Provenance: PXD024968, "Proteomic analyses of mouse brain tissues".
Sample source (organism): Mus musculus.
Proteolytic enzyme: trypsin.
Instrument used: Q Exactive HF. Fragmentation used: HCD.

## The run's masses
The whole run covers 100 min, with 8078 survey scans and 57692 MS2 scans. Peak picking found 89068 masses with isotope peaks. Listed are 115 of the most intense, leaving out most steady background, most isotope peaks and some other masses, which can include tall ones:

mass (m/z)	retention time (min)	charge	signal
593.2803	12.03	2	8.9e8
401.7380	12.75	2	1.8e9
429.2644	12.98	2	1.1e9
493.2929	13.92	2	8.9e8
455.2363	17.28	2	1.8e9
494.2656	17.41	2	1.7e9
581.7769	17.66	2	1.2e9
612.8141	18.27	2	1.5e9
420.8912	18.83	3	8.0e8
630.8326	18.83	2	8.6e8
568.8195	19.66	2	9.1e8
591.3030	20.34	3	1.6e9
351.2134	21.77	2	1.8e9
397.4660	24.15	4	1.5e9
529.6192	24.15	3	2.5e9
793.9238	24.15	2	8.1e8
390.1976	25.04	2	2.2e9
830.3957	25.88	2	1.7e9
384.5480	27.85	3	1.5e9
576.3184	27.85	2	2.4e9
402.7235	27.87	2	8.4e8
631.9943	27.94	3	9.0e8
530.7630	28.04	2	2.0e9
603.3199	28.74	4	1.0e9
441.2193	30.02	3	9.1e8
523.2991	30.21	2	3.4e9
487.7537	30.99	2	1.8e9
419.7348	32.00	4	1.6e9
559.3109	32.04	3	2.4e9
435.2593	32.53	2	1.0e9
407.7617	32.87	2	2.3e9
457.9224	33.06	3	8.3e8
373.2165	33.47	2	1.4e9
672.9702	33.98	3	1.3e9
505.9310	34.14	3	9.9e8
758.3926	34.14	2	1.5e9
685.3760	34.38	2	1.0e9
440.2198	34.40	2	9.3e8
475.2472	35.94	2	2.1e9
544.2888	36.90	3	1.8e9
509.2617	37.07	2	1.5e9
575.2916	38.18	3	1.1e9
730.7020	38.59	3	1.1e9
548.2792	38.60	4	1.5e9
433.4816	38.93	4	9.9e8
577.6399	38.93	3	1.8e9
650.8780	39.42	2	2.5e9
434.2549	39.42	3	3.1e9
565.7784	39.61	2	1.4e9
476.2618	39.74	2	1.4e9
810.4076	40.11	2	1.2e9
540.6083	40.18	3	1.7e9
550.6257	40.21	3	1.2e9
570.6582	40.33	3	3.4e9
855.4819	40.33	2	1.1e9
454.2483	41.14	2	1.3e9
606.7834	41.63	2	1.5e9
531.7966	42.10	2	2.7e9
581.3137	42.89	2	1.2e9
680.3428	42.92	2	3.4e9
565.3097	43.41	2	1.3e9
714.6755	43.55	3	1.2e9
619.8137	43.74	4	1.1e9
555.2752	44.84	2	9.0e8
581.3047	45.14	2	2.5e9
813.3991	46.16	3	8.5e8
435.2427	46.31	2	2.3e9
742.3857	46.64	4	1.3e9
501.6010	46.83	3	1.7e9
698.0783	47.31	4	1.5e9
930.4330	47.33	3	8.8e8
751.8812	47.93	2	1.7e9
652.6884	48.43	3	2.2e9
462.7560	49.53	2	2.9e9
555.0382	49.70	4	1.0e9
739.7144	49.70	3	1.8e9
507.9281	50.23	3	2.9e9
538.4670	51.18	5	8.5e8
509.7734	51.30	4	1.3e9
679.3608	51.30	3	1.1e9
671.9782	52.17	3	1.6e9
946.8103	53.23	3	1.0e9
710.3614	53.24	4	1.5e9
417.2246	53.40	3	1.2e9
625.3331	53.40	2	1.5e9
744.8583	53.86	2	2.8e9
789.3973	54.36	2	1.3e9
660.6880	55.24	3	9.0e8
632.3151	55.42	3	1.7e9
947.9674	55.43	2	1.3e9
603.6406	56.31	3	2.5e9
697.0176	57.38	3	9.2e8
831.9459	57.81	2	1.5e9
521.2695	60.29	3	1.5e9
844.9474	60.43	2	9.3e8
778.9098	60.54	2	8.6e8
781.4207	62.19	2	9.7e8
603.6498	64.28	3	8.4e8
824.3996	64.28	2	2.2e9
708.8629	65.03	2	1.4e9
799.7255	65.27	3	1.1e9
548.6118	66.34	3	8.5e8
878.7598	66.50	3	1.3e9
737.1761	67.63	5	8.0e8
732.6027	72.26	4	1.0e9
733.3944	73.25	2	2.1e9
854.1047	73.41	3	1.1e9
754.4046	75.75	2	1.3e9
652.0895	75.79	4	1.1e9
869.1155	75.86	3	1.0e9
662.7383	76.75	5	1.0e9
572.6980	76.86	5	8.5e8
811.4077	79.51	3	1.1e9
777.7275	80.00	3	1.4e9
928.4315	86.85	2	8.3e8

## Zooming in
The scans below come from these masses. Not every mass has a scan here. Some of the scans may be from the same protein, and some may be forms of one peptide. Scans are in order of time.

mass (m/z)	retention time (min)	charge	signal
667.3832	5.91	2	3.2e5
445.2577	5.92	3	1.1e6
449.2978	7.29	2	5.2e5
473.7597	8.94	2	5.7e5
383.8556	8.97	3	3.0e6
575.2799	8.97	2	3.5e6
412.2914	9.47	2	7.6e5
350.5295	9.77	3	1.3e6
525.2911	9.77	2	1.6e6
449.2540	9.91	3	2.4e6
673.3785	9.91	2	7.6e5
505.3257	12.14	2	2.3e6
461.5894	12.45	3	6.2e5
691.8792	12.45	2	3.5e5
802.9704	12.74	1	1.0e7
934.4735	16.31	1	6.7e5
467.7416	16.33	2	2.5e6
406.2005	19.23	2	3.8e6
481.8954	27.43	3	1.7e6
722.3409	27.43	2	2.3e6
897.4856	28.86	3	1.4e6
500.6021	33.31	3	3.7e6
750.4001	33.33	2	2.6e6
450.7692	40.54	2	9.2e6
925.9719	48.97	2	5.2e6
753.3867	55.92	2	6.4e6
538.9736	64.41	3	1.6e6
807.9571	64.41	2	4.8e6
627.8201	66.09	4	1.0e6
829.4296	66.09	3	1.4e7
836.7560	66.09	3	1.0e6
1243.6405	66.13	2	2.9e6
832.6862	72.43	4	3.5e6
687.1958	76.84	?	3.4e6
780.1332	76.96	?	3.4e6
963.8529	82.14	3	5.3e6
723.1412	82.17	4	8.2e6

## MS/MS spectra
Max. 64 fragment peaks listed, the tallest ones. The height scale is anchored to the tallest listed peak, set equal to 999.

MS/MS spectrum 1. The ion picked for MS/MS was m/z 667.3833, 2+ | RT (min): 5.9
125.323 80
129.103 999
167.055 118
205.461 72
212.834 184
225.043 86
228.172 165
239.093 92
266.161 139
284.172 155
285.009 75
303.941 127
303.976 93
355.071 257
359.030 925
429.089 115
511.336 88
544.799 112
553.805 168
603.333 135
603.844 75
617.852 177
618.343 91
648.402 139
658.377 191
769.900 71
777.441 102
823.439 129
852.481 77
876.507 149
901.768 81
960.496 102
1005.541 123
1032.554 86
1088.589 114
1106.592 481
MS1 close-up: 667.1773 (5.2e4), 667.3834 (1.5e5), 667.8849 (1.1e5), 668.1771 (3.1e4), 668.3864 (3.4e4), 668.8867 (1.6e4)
Fragment matches:
129.10: y(1)-H2O
228.17: b(2)
266.16: y(2)-H2O
284.17: y(2)
511.34: y(4)
544.80: y(9)-H2O(2+)
553.81: y(9)(2+)
617.85: y(10)(2+)
648.40: y(5)
658.38: p-H2O(2+)
777.44: y(6)
823.44: b(7)
876.51: y(7)
1005.54: y(8)
1088.59: y(9)-H2O
1106.59: y(9)
Peptide candidates:
1) VKTEVEHKVHK (confident, 99%)

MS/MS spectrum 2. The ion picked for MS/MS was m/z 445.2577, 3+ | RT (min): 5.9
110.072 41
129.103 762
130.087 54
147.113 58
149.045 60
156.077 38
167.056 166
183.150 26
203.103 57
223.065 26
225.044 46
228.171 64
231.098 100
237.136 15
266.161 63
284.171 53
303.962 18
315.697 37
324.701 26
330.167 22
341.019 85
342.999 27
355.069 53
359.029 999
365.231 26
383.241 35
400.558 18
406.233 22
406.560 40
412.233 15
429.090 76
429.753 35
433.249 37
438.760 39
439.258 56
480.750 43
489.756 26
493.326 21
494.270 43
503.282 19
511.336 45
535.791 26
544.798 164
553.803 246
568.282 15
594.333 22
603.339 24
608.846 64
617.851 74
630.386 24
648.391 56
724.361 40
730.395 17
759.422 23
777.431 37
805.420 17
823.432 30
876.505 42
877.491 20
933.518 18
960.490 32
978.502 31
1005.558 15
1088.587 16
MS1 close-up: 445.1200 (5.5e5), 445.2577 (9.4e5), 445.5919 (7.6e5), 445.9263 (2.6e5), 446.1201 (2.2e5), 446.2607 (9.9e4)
The same neutral mass as scan 1, at another charge and at about the same time. Recurring here: scan 1's y(2), y(4), y(5), y(6), y(7), y(8), y(9)(2+) and y(10)(2+).
Fragment matches:
110.07: immonium H
129.10: y(1)-H2O
130.09: y(1)-NH3
147.11: y(1)
228.17: b(2)
266.16: y(2)-H2O
284.17: y(2)
324.70: y(5)(2+)
330.17: int TEV
365.23: y(3)-H2O
383.24: y(3)
412.23: y(10)(3+)
429.75: y(7)-H2O(2+)
438.76: y(7)(2+)
439.26: p-H2O(3+)
493.33: y(4)-H2O
494.27: y(8)-H2O(2+)
503.28: y(8)(2+)
511.34: y(4)
544.80: y(9)-H2O(2+)
553.80: y(9)(2+)
594.33: b(10)(2+)
608.85: y(10)-H2O(2+)
617.85: y(10)(2+)
648.39: y(5)
759.42: y(6)-H2O
777.43: y(6)
805.42: b(7)-H2O
823.43: b(7)
876.51: y(7)
933.52: b(8)-H2O
1005.56: y(8)
1088.59: y(9)-H2O
Peptide candidates:
1) VKTEVEHKVHK (confident, 99%)

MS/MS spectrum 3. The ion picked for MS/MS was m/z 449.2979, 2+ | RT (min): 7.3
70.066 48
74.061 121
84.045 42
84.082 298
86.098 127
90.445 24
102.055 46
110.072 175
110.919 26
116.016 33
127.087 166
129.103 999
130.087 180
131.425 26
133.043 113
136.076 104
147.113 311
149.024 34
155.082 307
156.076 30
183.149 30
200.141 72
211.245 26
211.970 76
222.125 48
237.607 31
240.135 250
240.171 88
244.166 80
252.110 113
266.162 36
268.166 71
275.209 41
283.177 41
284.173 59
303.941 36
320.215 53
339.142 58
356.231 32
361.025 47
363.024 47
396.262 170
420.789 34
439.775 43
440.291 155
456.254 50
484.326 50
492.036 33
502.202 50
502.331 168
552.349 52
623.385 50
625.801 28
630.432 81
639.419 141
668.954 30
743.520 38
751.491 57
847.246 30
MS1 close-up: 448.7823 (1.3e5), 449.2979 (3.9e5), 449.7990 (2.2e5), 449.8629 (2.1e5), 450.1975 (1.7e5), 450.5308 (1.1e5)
Fragment matches:
70.07: immonium P
84.08: immonium K-NH3
86.10: immonium L/I
127.09: a(2)
129.10: y(1)-H2O
130.09: y(1)-NH3
147.11: y(1)
155.08: b(2)
240.17: a(3)
268.17: b(3)
275.21: y(2)
356.23: int KGVA
396.26: b(4)
420.79: y(8)(2+)
440.29: p-H2O(2+)
502.33: y(5)
552.35: b(6)
623.39: b(7)
630.43: y(6)
743.52: y(7)
751.49: b(8)
Peptide candidates:
1) GPIKGVAKK (confident, 99%)

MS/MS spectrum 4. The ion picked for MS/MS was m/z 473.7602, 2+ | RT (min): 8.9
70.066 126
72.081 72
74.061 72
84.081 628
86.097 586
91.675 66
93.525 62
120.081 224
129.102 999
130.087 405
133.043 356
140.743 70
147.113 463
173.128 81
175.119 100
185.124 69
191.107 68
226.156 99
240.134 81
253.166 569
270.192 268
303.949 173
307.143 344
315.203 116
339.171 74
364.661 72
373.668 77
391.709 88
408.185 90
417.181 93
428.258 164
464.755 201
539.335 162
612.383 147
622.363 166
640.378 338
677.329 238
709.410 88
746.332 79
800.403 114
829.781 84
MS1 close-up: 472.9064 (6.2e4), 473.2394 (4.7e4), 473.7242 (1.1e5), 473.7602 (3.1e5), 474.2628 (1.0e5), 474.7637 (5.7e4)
Fragment matches:
70.07: immonium P
74.06: immonium T
84.08: immonium K-NH3
86.10: immonium L/I
129.10: y(1)-H2O
130.09: y(1)-NH3
133.04: immonium C(cam)
147.11: y(1)
253.17: b(2)-NH3
270.19: b(2)
307.14: y(2)
339.17: y(6)(2+)
464.76: p-H2O(2+)
539.34: b(5)
612.38: a(6)
622.36: b(6)-H2O
640.38: b(6)
677.33: y(6)
800.40: b(7)
Peptide candidates:
1) LRPTATC(cam)K (confident, 99%)

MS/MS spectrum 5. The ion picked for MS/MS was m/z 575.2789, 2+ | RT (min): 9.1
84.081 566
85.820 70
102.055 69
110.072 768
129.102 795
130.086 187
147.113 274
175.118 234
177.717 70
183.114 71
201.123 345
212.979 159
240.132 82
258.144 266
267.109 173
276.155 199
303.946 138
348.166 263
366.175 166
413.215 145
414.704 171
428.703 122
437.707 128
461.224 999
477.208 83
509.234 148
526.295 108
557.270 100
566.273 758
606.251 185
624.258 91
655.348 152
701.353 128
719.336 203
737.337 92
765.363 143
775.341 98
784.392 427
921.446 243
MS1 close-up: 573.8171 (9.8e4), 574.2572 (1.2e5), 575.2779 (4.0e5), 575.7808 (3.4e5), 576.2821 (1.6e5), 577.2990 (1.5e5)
Fragment matches:
84.08: immonium K-NH3
102.06: a(1)
110.07: immonium H
129.10: y(1)-H2O
130.09: y(1)-NH3
147.11: y(1)
201.12: a(2)
258.14: y(2)-H2O
267.11: int HE
276.16: y(2)
348.17: b(3)-H2O
366.18: b(3)
413.22: y(3)
428.70: b(7)-H2O(2+)
437.71: b(7)(2+)
461.22: y(7)(2+)
477.21: b(4)-H2O
509.23: int HEEL
526.30: y(4)
566.27: p-H2O(2+)
606.25: b(5)-H2O
624.26: b(5)
655.35: y(5)
719.34: b(6)-H2O
737.34: b(6)
784.39: y(6)
921.45: y(7)
Peptide candidates:
1) EVHEELHEK (confident, 99%)

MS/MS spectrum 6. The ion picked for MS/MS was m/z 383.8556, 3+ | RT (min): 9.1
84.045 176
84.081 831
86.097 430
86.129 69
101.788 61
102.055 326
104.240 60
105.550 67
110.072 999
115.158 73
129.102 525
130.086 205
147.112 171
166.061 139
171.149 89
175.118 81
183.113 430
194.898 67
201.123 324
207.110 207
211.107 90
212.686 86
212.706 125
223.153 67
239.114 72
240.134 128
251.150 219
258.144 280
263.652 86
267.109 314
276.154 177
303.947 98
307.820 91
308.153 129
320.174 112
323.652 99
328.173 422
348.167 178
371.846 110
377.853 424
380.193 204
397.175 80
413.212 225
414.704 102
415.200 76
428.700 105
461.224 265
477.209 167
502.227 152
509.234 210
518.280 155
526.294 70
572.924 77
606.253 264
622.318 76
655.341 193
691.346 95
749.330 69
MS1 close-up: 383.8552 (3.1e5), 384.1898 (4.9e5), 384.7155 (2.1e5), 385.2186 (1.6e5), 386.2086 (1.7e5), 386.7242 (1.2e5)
The same neutral mass as scan 5, at another charge and at about the same time. Recurring here: scan 5's y(1), y(2), y(3), y(4), y(5) and y(7)(2+).
Fragment matches:
84.05: immonium E-H2O
84.08: immonium K-NH3
86.10: immonium L/I
102.06: a(1)
110.07: immonium H
129.10: y(1)-H2O
130.09: y(1)-NH3
147.11: y(1)
201.12: a(2)
207.11: y(3)(2+)
211.11: b(2)-H2O
223.15: int LH-CO
239.11: int HE-CO
251.15: int LH
258.14: y(2)-H2O
263.65: y(4)(2+)
267.11: int HE
276.15: y(2)
307.82: y(7)(3+)
328.17: y(5)(2+)
348.17: b(3)-H2O
377.85: p-H2O(3+)
380.19: int ELH
413.21: y(3)
428.70: b(7)-H2O(2+)
461.22: y(7)(2+)
477.21: b(4)-H2O
502.23: b(8)(2+)
509.23: int HEEL
526.29: y(4)
606.25: b(5)-H2O
655.34: y(5)
Peptide candidates:
1) EVHEELHEK (confident, 99%)

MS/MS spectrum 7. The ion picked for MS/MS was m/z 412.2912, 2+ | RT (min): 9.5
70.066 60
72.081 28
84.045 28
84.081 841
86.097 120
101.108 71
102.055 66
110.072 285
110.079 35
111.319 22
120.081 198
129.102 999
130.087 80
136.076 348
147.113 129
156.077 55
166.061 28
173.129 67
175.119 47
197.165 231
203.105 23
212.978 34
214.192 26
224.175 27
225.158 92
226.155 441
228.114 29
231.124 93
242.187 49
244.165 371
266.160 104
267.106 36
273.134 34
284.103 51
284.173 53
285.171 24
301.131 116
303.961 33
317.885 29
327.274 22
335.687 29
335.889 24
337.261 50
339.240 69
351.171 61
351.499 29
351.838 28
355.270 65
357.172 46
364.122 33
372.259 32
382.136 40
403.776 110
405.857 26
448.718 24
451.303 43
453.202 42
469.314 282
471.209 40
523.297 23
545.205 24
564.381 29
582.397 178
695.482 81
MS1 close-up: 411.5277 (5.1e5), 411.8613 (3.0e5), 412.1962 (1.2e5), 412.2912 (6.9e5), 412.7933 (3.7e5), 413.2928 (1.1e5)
Fragment matches:
70.07: immonium P
84.08: immonium K-NH3
86.10: immonium L/I
101.11: a(1)
129.10: y(1)-H2O
130.09: y(1)-NH3
147.11: y(1)
214.19: a(2)
224.18: b(2)-H2O
225.16: b(2)-NH3
226.16: y(2)-H2O
242.19: b(2)
244.17: y(2)
327.27: a(3)
337.26: b(3)-H2O
339.24: b(6)(2+)
355.27: b(3)
372.26: y(3)
403.78: p-NH3(2+)
451.30: y(4)-H2O
469.31: y(4)
582.40: y(5)
695.48: y(6)
Peptide candidates:
1) KIIPKPK (confident, 99%)

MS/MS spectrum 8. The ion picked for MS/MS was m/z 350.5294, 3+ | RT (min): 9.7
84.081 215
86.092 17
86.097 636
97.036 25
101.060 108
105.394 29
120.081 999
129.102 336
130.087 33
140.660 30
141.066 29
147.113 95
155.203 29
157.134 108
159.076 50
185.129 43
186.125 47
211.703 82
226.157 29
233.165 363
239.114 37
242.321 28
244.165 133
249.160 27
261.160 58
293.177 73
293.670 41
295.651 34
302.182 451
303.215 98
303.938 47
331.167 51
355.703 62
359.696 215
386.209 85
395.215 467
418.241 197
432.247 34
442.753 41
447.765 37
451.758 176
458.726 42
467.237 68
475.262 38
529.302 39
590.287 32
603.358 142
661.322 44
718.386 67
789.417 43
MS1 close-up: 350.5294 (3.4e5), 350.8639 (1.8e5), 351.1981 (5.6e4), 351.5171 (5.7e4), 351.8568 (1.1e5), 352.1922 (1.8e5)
Fragment matches:
84.08: immonium K-NH3
86.10: immonium L/I
120.08: immonium F
129.10: y(1)-H2O
130.09: y(1)-NH3
147.11: y(1)
157.13: int IA-CO
185.13: int IA
186.13: int GK
233.17: a(2)
261.16: b(2)
293.18: y(5)-H2O(2+)
293.67: y(5)-NH3(2+)
302.18: y(5)(2+)
303.22: y(2)
359.70: y(6)(2+)
386.21: y(7)-H2O(2+)
395.22: y(7)(2+)
418.24: y(3)
442.75: y(8)-H2O(2+)
451.76: y(8)(2+)
603.36: y(5)
718.39: y(6)
789.42: y(7)
Peptide candidates:
1) FIADGKDRK (confident, 99%)

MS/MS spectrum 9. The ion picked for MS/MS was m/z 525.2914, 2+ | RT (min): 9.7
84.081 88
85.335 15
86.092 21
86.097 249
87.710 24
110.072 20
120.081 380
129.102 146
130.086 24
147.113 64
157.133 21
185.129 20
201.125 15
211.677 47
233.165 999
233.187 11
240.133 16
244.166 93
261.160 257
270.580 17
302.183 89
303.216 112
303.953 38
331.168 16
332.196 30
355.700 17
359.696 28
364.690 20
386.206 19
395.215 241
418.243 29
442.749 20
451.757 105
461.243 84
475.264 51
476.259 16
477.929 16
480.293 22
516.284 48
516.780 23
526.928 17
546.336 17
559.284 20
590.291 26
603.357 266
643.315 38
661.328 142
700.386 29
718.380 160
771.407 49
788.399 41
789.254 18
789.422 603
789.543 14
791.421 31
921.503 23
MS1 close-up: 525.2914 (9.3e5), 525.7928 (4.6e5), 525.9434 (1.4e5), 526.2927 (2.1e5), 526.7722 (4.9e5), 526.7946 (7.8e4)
Same neutral mass as scan 8, in a different charge state and at about the same time. The peaks in common include that scan's y(3), y(5), y(5)(2+), y(6), y(6)(2+), y(7), y(7)(2+) and y(8)(2+).
Fragment matches:
84.08: immonium K-NH3
86.10: immonium L/I
120.08: immonium F
129.10: y(1)-H2O
130.09: y(1)-NH3
147.11: y(1)
157.13: int IA-CO
185.13: int IA
233.17: a(2)
261.16: b(2)
302.18: y(5)(2+)
303.22: y(2)
332.20: b(3)
359.70: y(6)(2+)
386.21: y(7)-H2O(2+)
395.22: y(7)(2+)
418.24: y(3)
442.75: y(8)-H2O(2+)
451.76: y(8)(2+)
516.28: p-H2O(2+)
516.78: p-NH3(2+)
546.34: y(4)
603.36: y(5)
718.38: y(6)
771.41: y(7)-H2O
789.42: y(7)
Peptide candidates:
1) FIADGKDRK (confident, 99%)

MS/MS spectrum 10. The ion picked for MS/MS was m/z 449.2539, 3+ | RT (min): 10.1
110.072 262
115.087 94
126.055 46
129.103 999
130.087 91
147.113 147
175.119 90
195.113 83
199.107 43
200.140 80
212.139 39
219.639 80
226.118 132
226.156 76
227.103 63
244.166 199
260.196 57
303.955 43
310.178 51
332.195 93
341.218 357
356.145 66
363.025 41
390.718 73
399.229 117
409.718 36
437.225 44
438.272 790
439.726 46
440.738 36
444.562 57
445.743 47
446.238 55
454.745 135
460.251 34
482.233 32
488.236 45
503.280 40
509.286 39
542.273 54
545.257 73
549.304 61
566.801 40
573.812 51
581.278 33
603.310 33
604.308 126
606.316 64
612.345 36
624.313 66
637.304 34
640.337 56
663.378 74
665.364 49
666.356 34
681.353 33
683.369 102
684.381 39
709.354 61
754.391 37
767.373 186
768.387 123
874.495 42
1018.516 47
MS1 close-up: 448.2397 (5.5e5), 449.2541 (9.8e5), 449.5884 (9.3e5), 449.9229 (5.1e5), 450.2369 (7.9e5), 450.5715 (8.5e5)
Fragment matches:
129.10: y(1)-H2O
130.09: y(1)-NH3
147.11: y(1)
195.11: int PP
199.11: int PE-CO
200.14: b(2)
219.64: y(4)(2+)
226.12: int PQ
226.16: y(2)-H2O
227.10: int PE
244.17: y(2)
332.20: y(6)(2+)
341.22: y(3)
356.15: int PEE
390.72: b(7)(2+)
438.27: y(4)
445.74: b(8)-H2O(2+)
446.24: b(8)-NH3(2+)
454.75: b(8)(2+)
549.30: y(5)-NH3
573.81: y(10)(2+)
663.38: y(6)
665.36: b(6)-H2O
683.37: b(6)
1018.52: y(9)
Peptide candidates:
1) AKKPEEPQPPPK (confident, 99%)

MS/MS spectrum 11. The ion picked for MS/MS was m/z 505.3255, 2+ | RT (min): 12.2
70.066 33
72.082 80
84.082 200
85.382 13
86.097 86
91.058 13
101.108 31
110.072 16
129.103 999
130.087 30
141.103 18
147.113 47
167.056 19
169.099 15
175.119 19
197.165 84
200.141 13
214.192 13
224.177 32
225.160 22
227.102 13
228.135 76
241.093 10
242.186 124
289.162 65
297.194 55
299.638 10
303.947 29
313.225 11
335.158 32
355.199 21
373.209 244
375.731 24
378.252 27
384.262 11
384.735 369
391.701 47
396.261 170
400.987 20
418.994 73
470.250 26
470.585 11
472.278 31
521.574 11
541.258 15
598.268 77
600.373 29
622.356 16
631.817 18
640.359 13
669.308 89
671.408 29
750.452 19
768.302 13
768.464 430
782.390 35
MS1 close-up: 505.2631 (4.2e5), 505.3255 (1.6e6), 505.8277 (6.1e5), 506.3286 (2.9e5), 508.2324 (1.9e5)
Fragment matches:
70.07: immonium P
72.08: immonium V
84.08: immonium K-NH3
86.10: immonium L/I
101.11: a(1)
129.10: y(1)-H2O
130.09: y(1)-NH3
141.10: int PA-CO
147.11: y(1)
169.10: int PA
200.14: int AK
214.19: a(2)
224.18: b(2)-H2O
225.16: b(2)-NH3
227.10: int PE
242.19: b(2)
297.19: int PAK
355.20: y(3)-H2O
373.21: y(3)
375.73: y(7)-H2O(2+)
384.74: y(7)(2+)
396.26: int PAKV
472.28: y(4)
600.37: y(5)
622.36: int PAKVPE
671.41: y(6)
750.45: y(7)-H2O
768.46: y(7)
Peptide candidates:
1) KIPAKVPEK (confident, 99%)

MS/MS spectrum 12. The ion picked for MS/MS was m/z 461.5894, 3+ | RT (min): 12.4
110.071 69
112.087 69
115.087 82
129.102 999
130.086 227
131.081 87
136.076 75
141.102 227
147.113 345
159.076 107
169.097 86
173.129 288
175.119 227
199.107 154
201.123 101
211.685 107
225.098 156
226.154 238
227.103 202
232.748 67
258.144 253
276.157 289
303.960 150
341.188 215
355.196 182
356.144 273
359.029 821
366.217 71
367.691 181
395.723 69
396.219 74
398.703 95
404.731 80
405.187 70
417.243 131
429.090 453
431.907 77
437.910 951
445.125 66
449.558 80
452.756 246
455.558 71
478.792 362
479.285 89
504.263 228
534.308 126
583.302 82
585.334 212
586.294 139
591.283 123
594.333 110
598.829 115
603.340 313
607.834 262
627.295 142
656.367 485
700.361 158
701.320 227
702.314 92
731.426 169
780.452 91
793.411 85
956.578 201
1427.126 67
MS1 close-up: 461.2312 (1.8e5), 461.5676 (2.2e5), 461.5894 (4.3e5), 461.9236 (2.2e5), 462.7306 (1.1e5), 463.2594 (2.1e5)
Fragment matches:
129.10: y(1)-H2O
130.09: y(1)-NH3
141.10: a(2)
147.11: y(1)
169.10: b(2)
258.14: y(2)-H2O
276.16: y(2)
355.20: int EPK
356.14: int PEE
366.22: y(6)(2+)
437.91: y(11)(3+)
478.79: y(8)(2+)
504.26: y(4)
534.31: y(9)-H2O(2+)
585.33: y(5)-H2O
598.83: y(10)-H2O(2+)
603.34: y(5)
607.83: y(10)(2+)
656.37: y(11)(2+)
731.43: y(6)
956.58: y(8)
Peptide candidates:
1) APEEPKKVVEEK (confident, 99%)

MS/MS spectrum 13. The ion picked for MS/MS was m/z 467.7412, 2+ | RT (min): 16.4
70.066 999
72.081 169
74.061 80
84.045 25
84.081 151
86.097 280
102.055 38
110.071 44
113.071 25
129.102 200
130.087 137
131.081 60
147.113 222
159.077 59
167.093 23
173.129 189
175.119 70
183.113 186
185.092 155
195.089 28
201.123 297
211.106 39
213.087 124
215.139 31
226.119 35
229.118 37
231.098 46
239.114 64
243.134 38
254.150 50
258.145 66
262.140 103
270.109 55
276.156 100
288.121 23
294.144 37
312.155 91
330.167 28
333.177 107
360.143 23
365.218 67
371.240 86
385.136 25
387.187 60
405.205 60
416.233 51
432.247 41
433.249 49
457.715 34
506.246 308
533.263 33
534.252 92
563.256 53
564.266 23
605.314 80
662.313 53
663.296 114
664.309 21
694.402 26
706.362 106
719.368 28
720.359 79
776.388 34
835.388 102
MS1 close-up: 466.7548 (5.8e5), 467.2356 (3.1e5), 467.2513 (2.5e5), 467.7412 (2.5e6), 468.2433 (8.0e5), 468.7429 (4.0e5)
Fragment matches:
72.08: immonium V
74.06: immonium T
84.05: immonium E-H2O
84.08: immonium K-NH3
102.06: a(1)
129.10: y(1)-H2O
130.09: y(1)-NH3
147.11: y(1)
201.12: a(2)
211.11: b(2)-H2O
229.12: b(2)
258.15: y(2)-H2O
276.16: y(2)
312.16: b(3)-H2O
330.17: b(3)
360.14: int TEE
387.19: y(3)-H2O
506.25: y(4)
605.31: y(5)
706.36: y(6)
Peptide candidates:
1) EVTVTEEK (confident, 99%)

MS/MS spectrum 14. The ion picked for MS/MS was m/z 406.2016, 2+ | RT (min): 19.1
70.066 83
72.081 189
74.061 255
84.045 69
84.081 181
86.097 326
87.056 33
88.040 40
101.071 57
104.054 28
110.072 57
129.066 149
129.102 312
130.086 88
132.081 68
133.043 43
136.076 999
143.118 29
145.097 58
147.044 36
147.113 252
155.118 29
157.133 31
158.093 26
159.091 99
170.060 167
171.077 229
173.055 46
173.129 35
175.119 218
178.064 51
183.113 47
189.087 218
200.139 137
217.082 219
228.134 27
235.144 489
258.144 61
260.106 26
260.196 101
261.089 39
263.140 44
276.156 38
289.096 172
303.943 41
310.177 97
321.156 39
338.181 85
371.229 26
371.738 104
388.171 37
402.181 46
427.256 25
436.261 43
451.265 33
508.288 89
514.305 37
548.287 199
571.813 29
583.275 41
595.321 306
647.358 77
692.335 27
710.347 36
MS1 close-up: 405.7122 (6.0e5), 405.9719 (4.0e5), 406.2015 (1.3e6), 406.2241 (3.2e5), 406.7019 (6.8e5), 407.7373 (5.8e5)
Fragment matches:
74.06: a(1)
86.10: immonium L/I
88.04: immonium D
136.08: immonium Y
158.09: y(1)-NH3
175.12: y(1)
189.09: a(2)
217.08: b(2)
258.14: int SGL
321.16: y(2)-NH3
338.18: y(2)
451.27: y(3)
508.29: y(4)
595.32: y(5)
692.34: y(6)-H2O
710.35: y(6)
Peptide candidates:
1) TDSGLYR (confident, 99%)

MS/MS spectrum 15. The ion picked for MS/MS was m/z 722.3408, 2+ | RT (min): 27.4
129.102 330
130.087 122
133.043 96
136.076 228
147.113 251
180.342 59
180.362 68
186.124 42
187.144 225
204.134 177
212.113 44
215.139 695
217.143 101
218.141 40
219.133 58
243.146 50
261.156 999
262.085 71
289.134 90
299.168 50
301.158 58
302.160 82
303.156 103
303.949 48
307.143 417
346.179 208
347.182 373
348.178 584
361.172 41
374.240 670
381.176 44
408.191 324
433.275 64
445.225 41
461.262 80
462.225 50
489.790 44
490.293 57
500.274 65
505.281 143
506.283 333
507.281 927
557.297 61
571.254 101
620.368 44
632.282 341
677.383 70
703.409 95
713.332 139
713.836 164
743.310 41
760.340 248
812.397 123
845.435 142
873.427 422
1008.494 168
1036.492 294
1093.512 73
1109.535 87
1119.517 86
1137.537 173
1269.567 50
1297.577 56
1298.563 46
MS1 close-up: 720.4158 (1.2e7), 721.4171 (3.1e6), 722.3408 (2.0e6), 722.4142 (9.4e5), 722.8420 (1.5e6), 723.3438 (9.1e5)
Fragment matches:
129.10: y(1)-H2O
130.09: y(1)-NH3
133.04: immonium C(cam)
136.08: immonium Y
147.11: y(1)
289.13: y(2)-H2O
307.14: y(2)
408.19: y(3)
571.25: y(4)
632.28: b(6)
713.33: p-H2O(2+)
713.84: p-H2O(2+)+i
743.31: b(8)-NH3
760.34: b(8)
812.40: y(7)
845.44: a(9)
873.43: b(9)
1008.49: a(10)
1036.49: b(10)
1109.54: a(11)
1119.52: b(11)-H2O
1137.54: b(11)
1269.57: y(12)-H2O
1297.58: b(12)
Peptide candidates:
1) RASMADAGLYTC(cam)K (confident, 99%)

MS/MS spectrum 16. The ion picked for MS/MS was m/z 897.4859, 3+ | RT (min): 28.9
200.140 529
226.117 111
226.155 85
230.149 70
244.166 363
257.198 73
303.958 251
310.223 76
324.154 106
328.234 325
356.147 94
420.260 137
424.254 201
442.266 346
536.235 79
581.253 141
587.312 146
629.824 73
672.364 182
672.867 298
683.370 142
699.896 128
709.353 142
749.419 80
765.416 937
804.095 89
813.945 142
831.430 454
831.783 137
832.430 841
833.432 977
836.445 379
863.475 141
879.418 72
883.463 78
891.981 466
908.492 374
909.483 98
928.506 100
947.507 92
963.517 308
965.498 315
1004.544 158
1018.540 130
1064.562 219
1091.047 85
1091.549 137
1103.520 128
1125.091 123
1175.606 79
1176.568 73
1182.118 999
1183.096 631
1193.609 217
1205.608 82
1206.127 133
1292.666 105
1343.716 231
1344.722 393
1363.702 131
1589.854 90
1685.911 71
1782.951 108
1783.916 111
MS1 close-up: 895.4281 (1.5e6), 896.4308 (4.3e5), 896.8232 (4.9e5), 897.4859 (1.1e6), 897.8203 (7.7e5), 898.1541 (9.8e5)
Relative to scan 10, this peptide measures about 1344.70 Da heavier. The peaks in common include that scan's b(2), b(6) and y(2). Shifted by that mass, divided by the ion's charge: scan 10's y(3) to 1685.91 (y(16) here), y(4) to 1782.95 (y(17) here), y(4)(2+) to 891.98 (y(17)(2+) here), y(6)(2+) to 1004.54 (y(19)(2+) here).
Fragment matches:
200.14: b(2)
226.12: int PQ
226.16: y(2)-H2O
244.17: y(2)
257.20: int KK
310.22: b(3)-H2O
324.15: int PPE
328.23: b(3)
356.15: int PEE
420.26: int PPPK
424.25: y(4)-H2O
442.27: y(4)
581.25: int PEEPQ
683.37: b(6)
699.90: b(13)(2+)
749.42: b(14)(2+)
765.42: y(7)
813.95: b(15)(2+)
836.45: y(8)
863.48: b(16)(2+)
883.46: y(17)-NH3(2+)
891.98: y(17)(2+)
908.49: b(8)
947.51: y(18)-NH3(2+)
963.52: b(18)(2+)
965.50: y(9)
1004.54: y(19)(2+)
1064.56: y(10)
1125.09: b(21)(2+)
1175.61: y(11)-H2O
1176.57: y(11)-NH3
1182.12: y(22)(2+)
1193.61: y(11)
1292.67: y(12)
1363.70: y(13)
1685.91: y(16)
1782.95: y(17)
Peptide candidates:
1) AKKPEEPQPPPKAVEVEAPPEPTPK (confident, 99%)

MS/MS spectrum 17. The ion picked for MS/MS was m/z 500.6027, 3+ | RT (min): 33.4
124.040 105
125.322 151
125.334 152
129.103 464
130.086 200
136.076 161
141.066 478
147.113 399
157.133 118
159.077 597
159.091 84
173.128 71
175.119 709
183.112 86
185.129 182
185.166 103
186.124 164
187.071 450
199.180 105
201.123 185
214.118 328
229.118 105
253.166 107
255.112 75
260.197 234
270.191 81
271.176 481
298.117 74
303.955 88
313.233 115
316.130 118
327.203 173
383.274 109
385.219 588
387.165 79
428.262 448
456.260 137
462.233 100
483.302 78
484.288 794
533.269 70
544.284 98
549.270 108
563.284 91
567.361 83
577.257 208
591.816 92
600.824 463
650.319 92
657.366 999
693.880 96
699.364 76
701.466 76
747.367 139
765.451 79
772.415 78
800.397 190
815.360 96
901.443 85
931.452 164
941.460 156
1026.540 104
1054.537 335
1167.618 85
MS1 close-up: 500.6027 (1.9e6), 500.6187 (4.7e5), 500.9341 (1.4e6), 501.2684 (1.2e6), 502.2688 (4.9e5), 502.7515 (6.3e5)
Fragment matches:
129.10: y(1)-H2O
130.09: y(1)-NH3
147.11: y(1)
159.08: a(2)
187.07: b(2)
260.20: y(2)
383.27: int LLR
544.28: y(9)(2+)
549.27: y(4)
591.82: y(10)-H2O(2+)
600.82: y(10)(2+)
650.32: y(5)
657.37: y(11)(2+)
747.37: y(6)
931.45: y(8)
Peptide candidates:
1) GELLRPSPTC(cam)EIK (confident, 99%)

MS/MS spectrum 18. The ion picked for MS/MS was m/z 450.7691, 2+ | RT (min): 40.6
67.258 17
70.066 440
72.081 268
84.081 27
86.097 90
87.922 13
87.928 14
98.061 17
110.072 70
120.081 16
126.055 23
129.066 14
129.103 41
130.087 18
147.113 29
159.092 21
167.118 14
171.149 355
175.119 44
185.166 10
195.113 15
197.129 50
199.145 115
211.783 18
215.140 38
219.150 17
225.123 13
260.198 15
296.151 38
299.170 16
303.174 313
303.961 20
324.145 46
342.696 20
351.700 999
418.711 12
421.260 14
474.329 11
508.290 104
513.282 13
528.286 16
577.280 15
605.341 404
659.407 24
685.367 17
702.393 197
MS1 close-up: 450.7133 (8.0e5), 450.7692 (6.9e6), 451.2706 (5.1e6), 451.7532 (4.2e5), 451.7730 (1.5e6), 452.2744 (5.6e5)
Fragment matches:
70.07: immonium P
72.08: immonium V
120.08: immonium F
167.12: int PP-CO
171.15: a(2)
175.12: y(1)
195.11: int PP
197.13: int VP
199.15: b(2)
303.17: y(5)(2+)
342.70: y(6)-H2O(2+)
351.70: y(6)(2+)
421.26: y(3)
508.29: y(4)
528.29: int PPSFV
605.34: y(5)
685.37: y(6)-NH3
702.39: y(6)
Peptide candidates:
1) VVPPSFVR (confident, 99%)

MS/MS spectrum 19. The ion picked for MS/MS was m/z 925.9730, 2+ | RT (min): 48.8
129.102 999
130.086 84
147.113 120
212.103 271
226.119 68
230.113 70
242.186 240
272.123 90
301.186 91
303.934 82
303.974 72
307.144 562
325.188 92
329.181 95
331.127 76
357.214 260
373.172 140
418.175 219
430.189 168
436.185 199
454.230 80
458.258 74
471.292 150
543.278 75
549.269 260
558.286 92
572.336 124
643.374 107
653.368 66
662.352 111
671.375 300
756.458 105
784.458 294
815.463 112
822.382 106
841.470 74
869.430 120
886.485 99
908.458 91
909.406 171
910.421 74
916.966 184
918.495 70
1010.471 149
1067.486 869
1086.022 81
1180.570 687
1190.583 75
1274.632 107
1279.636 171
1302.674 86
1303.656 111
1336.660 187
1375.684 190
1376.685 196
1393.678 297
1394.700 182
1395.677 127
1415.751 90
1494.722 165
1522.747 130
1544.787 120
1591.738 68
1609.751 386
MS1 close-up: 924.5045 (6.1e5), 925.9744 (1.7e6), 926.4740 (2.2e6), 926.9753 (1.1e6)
Fragment matches:
129.10: y(1)-H2O
130.09: y(1)-NH3
147.11: y(1)
242.19: b(2)
307.14: y(2)
331.13: int DTGG
357.21: b(3)
418.18: y(3)-H2O
436.19: y(3)
458.26: b(4)
549.27: y(4)
643.37: a(7)
653.37: b(7)-H2O
662.35: y(5)
671.38: b(7)
756.46: a(8)
784.46: b(8)
822.38: y(6)
841.47: b(9)
869.43: y(16)(2+)
909.41: y(7)
916.97: p-H2O(2+)
1010.47: y(8)
1067.49: y(9)
1180.57: y(10)
1279.64: y(11)
1302.67: b(13)
1336.66: y(12)
1375.68: y(13)-H2O
1376.69: y(13)-H2O+i
1393.68: y(13)
1415.75: b(14)
1494.72: y(14)
1544.79: b(15)
1591.74: y(15)-H2O
1609.75: y(15)
Peptide candidates:
1) LKDTGGVLGTSC(cam)ILEC(cam)K (confident, 99%)
Probably co-isolated: GTAVFTC(cam)DIAKDTPNIK [z=2] - b(3) 230.11, b(4) 329.18, y(4) 471.29, y(5) 572.34, y(7) 815.46, y(11) 1274.63, y(13) 1522.75

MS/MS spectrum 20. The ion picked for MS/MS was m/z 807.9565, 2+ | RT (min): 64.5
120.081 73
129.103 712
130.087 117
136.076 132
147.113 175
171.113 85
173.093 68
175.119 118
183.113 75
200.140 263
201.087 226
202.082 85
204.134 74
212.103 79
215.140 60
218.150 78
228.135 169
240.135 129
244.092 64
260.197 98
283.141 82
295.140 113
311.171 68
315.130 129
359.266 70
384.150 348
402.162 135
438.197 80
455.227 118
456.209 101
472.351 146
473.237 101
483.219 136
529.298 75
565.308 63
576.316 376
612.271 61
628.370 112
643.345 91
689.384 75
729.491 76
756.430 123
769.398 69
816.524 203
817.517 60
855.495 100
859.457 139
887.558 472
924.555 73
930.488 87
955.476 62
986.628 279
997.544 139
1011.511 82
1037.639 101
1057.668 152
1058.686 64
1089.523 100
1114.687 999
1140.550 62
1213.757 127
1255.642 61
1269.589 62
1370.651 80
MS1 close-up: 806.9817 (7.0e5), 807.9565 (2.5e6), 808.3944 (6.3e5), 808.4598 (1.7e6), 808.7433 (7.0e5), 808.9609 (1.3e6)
Fragment matches:
129.10: y(1)-H2O
130.09: y(1)-NH3
147.11: y(1)
171.11: int AV
173.09: a(2)
201.09: b(2)
202.08: int NS
228.14: int VGA
244.09: int EN
260.20: y(2)
315.13: b(3)
359.27: y(3)
384.15: b(4)-H2O
402.16: b(4)
472.35: y(4)
483.22: b(5)-H2O
612.27: b(7)-NH3
729.49: y(7)
816.52: y(8)
887.56: y(9)
986.63: y(10)
1057.67: y(11)
1114.69: y(12)
1213.76: y(13)
Peptide candidates:
1) AENSVGAVASSAVLVIK (confident, 99%)

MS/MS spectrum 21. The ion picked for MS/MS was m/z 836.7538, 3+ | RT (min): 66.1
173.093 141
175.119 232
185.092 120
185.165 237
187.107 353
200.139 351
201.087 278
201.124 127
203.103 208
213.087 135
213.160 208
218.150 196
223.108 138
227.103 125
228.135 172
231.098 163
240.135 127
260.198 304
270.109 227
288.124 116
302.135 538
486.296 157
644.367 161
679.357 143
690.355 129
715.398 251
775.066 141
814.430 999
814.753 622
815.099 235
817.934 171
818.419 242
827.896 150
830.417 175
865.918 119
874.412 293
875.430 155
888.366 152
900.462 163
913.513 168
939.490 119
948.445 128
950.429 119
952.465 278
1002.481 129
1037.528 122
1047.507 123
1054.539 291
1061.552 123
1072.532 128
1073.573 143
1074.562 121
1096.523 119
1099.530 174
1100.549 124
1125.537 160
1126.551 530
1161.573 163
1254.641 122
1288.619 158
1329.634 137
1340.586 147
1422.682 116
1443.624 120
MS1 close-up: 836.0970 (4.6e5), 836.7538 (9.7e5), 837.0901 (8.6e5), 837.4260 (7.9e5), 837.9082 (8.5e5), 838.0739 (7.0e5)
Fragment matches:
187.11: b(2)
228.14: int VAG
260.20: y(2)
302.14: b(3)
486.30: y(4)
644.37: y(6)
715.40: y(7)
817.93: y(15)(2+)
874.41: b(8)
875.43: y(16)(2+)
939.49: y(17)(2+)
952.47: b(18)-H2O(2+)
1054.54: y(19)(2+)
1073.57: y(10)
1161.57: y(21)(2+)
1254.64: p(2+)
Peptide candidates:
1) SVDVTEKDPVTLEC(cam)VVAGTPELK, carrying a sodium ion in place of a proton (+21.982 Da) at an undetermined site (probable, 90%)

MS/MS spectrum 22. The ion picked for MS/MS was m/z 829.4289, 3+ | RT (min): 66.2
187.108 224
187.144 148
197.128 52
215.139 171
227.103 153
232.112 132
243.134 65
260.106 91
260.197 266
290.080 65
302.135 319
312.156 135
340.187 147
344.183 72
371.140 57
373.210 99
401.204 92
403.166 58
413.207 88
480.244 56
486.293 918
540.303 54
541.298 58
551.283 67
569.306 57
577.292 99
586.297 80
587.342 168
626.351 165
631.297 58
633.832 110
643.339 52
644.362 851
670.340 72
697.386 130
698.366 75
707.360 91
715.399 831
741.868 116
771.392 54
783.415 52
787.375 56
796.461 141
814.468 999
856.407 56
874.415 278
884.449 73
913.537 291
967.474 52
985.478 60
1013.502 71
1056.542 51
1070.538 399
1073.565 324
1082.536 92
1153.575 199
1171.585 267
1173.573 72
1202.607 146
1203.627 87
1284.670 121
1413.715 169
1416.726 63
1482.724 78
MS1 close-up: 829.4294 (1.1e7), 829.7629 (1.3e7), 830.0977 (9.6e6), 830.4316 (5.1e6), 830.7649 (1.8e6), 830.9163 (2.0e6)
Against scan 21, this peptide measures about 21.97 Da lighter. Recurring here: scan 21's b(2), b(3), b(8), y(2), y(4), y(6), y(7) and y(10).
Fragment matches:
187.11: b(2)
187.14: int TL-CO
197.13: int PV
215.14: int TL
227.10: int PE
232.11: int C(cam)V-CO
243.13: int LE
260.11: int C(cam)V
260.20: y(2)
290.08: int EC(cam)
302.14: b(3)
312.16: int DPV
340.19: int PEL
344.18: int TLE
373.21: a(4)
401.20: b(4)
403.17: int LEC(cam)
413.21: int DPVT
486.29: y(4)
540.30: int PVTLE
577.29: b(11)-H2O(2+)
586.30: b(11)(2+)
587.34: y(5)
626.35: y(6)-H2O
631.30: b(6)
633.83: b(12)-H2O(2+)
644.36: y(6)
697.39: y(7)-H2O
698.37: y(7)-NH3
707.36: b(13)(2+)
715.40: y(7)
787.38: b(14)(2+)
796.46: y(8)-H2O
814.47: y(8)
856.41: b(8)-H2O
874.42: b(8)
913.54: y(9)
1056.54: y(10)-NH3
1070.54: b(10)
1073.57: y(10)
1153.58: b(11)-H2O
1171.59: b(11)
1202.61: y(11)
1284.67: b(12)
1413.72: b(13)
Peptide candidates:
1) SVDVTEKDPVTLEC(cam)VVAGTPELK (confident, 99%)

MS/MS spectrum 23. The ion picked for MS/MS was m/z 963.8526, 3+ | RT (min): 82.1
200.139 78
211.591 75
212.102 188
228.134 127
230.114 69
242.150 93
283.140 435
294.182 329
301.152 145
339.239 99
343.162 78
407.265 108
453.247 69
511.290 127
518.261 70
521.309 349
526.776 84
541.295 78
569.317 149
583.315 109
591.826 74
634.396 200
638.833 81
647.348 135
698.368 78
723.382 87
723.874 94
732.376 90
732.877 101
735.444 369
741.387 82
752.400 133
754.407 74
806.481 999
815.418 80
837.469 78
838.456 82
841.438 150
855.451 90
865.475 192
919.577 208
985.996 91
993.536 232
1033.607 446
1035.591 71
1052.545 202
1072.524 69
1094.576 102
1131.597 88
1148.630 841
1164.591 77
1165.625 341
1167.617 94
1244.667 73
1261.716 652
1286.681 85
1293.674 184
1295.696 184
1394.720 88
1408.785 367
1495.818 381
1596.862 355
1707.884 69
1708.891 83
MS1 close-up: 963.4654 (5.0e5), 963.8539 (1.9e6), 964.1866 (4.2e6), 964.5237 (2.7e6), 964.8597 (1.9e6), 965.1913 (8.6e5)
Fragment matches:
200.14: int NI-CO
212.10: int PN
228.13: int NI
230.11: int QT
242.15: int IQ
283.14: b(3)-H2O
294.18: y(2)
301.15: b(3)
339.24: int KPL
343.16: int LDN
407.27: y(3)
453.25: int PNIQ
511.29: b(5)
518.26: b(10)-NH3(2+)
521.31: y(4)
526.78: b(10)(2+)
541.30: int PLKDS
583.32: b(11)(2+)
634.40: y(5)
638.83: b(12)-NH3(2+)
647.35: b(12)(2+)
732.38: b(14)-H2O(2+)
732.88: b(14)-NH3(2+)
735.44: y(6)
741.39: b(14)(2+)
754.41: b(7)
806.48: y(7)
841.44: b(8)
919.58: y(8)
986.00: b(18)(2+)
1033.61: y(9)
1052.55: b(10)
1131.60: y(10)-NH3
1148.63: y(10)
1165.63: b(11)
1244.67: y(11)-NH3
1261.72: y(11)
1286.68: y(23)-NH3(2+)
1293.67: b(12)
1394.72: b(13)
1408.79: y(12)
1495.82: y(13)
1596.86: y(14)
1707.88: y(15)-NH3
1708.89: y(15)-NH3+i
Peptide candidates:
1) DGKPLKDSPNIQTSFLDNIATLNIFK (confident, 99%)

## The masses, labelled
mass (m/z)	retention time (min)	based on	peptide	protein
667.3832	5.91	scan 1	VKTEVEHKVHK	Ttn
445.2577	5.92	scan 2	VKTEVEHKVHK	Ttn
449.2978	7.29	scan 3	GPIKGVAKK	Ttn
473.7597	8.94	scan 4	LRPTATC(cam)K	Ttn
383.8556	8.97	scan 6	EVHEELHEK	Ttn
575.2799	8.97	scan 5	EVHEELHEK	Ttn
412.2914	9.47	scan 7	KIIPKPK	Ttn
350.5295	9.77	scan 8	FIADGKDRK	Ttn
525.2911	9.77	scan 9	FIADGKDRK	Ttn
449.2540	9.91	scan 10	AKKPEEPQPPPK	Ttn
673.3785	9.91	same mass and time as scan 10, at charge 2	AKKPEEPQPPPK	Ttn
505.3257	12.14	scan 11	KIPAKVPEK	Ttn
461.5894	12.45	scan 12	APEEPKKVVEEK	Ttn
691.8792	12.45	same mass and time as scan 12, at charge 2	APEEPKKVVEEK	Ttn
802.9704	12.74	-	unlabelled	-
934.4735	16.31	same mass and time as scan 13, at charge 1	EVTVTEEK	Ttn
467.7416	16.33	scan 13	EVTVTEEK	Ttn
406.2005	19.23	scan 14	TDSGLYR	Ttn (or a close relative)
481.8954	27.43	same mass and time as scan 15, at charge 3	RASMADAGLYTC(cam)K	Ttn
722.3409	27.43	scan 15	RASMADAGLYTC(cam)K	Ttn
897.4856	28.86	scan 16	AKKPEEPQPPPKAVEVEAPPEPTPK	Ttn
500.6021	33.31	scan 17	GELLRPSPTC(cam)EIK	Ttn
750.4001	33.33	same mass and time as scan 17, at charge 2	GELLRPSPTC(cam)EIK	Ttn
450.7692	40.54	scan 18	VVPPSFVR	Ttn
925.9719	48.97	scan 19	LKDTGGVLGTSC(cam)ILEC(cam)K	Ttn
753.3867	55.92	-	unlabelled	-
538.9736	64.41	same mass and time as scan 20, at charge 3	AENSVGAVASSAVLVIK	Ttn
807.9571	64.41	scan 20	AENSVGAVASSAVLVIK	Ttn
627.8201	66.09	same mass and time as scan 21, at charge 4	SVDVTEKDPVTLEC(cam)VVAGTPELK with a sodium ion in place of a proton (+21.982 Da) (unlocalised)	Ttn
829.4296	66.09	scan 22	SVDVTEKDPVTLEC(cam)VVAGTPELK	Ttn
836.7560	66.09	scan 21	SVDVTEKDPVTLEC(cam)VVAGTPELK + a sodium ion in place of a proton (+21.982 Da) (site open)	Ttn
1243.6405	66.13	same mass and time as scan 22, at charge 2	SVDVTEKDPVTLEC(cam)VVAGTPELK	Ttn
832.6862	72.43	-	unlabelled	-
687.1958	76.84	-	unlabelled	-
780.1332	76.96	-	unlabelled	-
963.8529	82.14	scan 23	DGKPLKDSPNIQTSFLDNIATLNIFK	Ttn
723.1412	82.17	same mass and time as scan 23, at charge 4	DGKPLKDSPNIQTSFLDNIATLNIFK	Ttn

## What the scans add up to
- Scans 1, 2, 3, 4, 5, 6, 7, 8, 9, 10, 11, 12, 13, 14, 15, 16, 17, 18, 19, 20, 21, 22 and 23: 19 peptides of Titin (Ttn, A2ASS6). These scans cover residues 6037-6059, 6694-6710, 7626-7633, 7982-7998, 8889-8896, 8981-9006, 9199-9211, 9408-9414, 9678-9688, 10042-10059, 10436-10442, 10592-10599, 10712-10723, 12763-12787, 12860-12868, 12955-12963 and 13222-13234 of its 35213 residues. 1 of the peptides could also come from a close relative.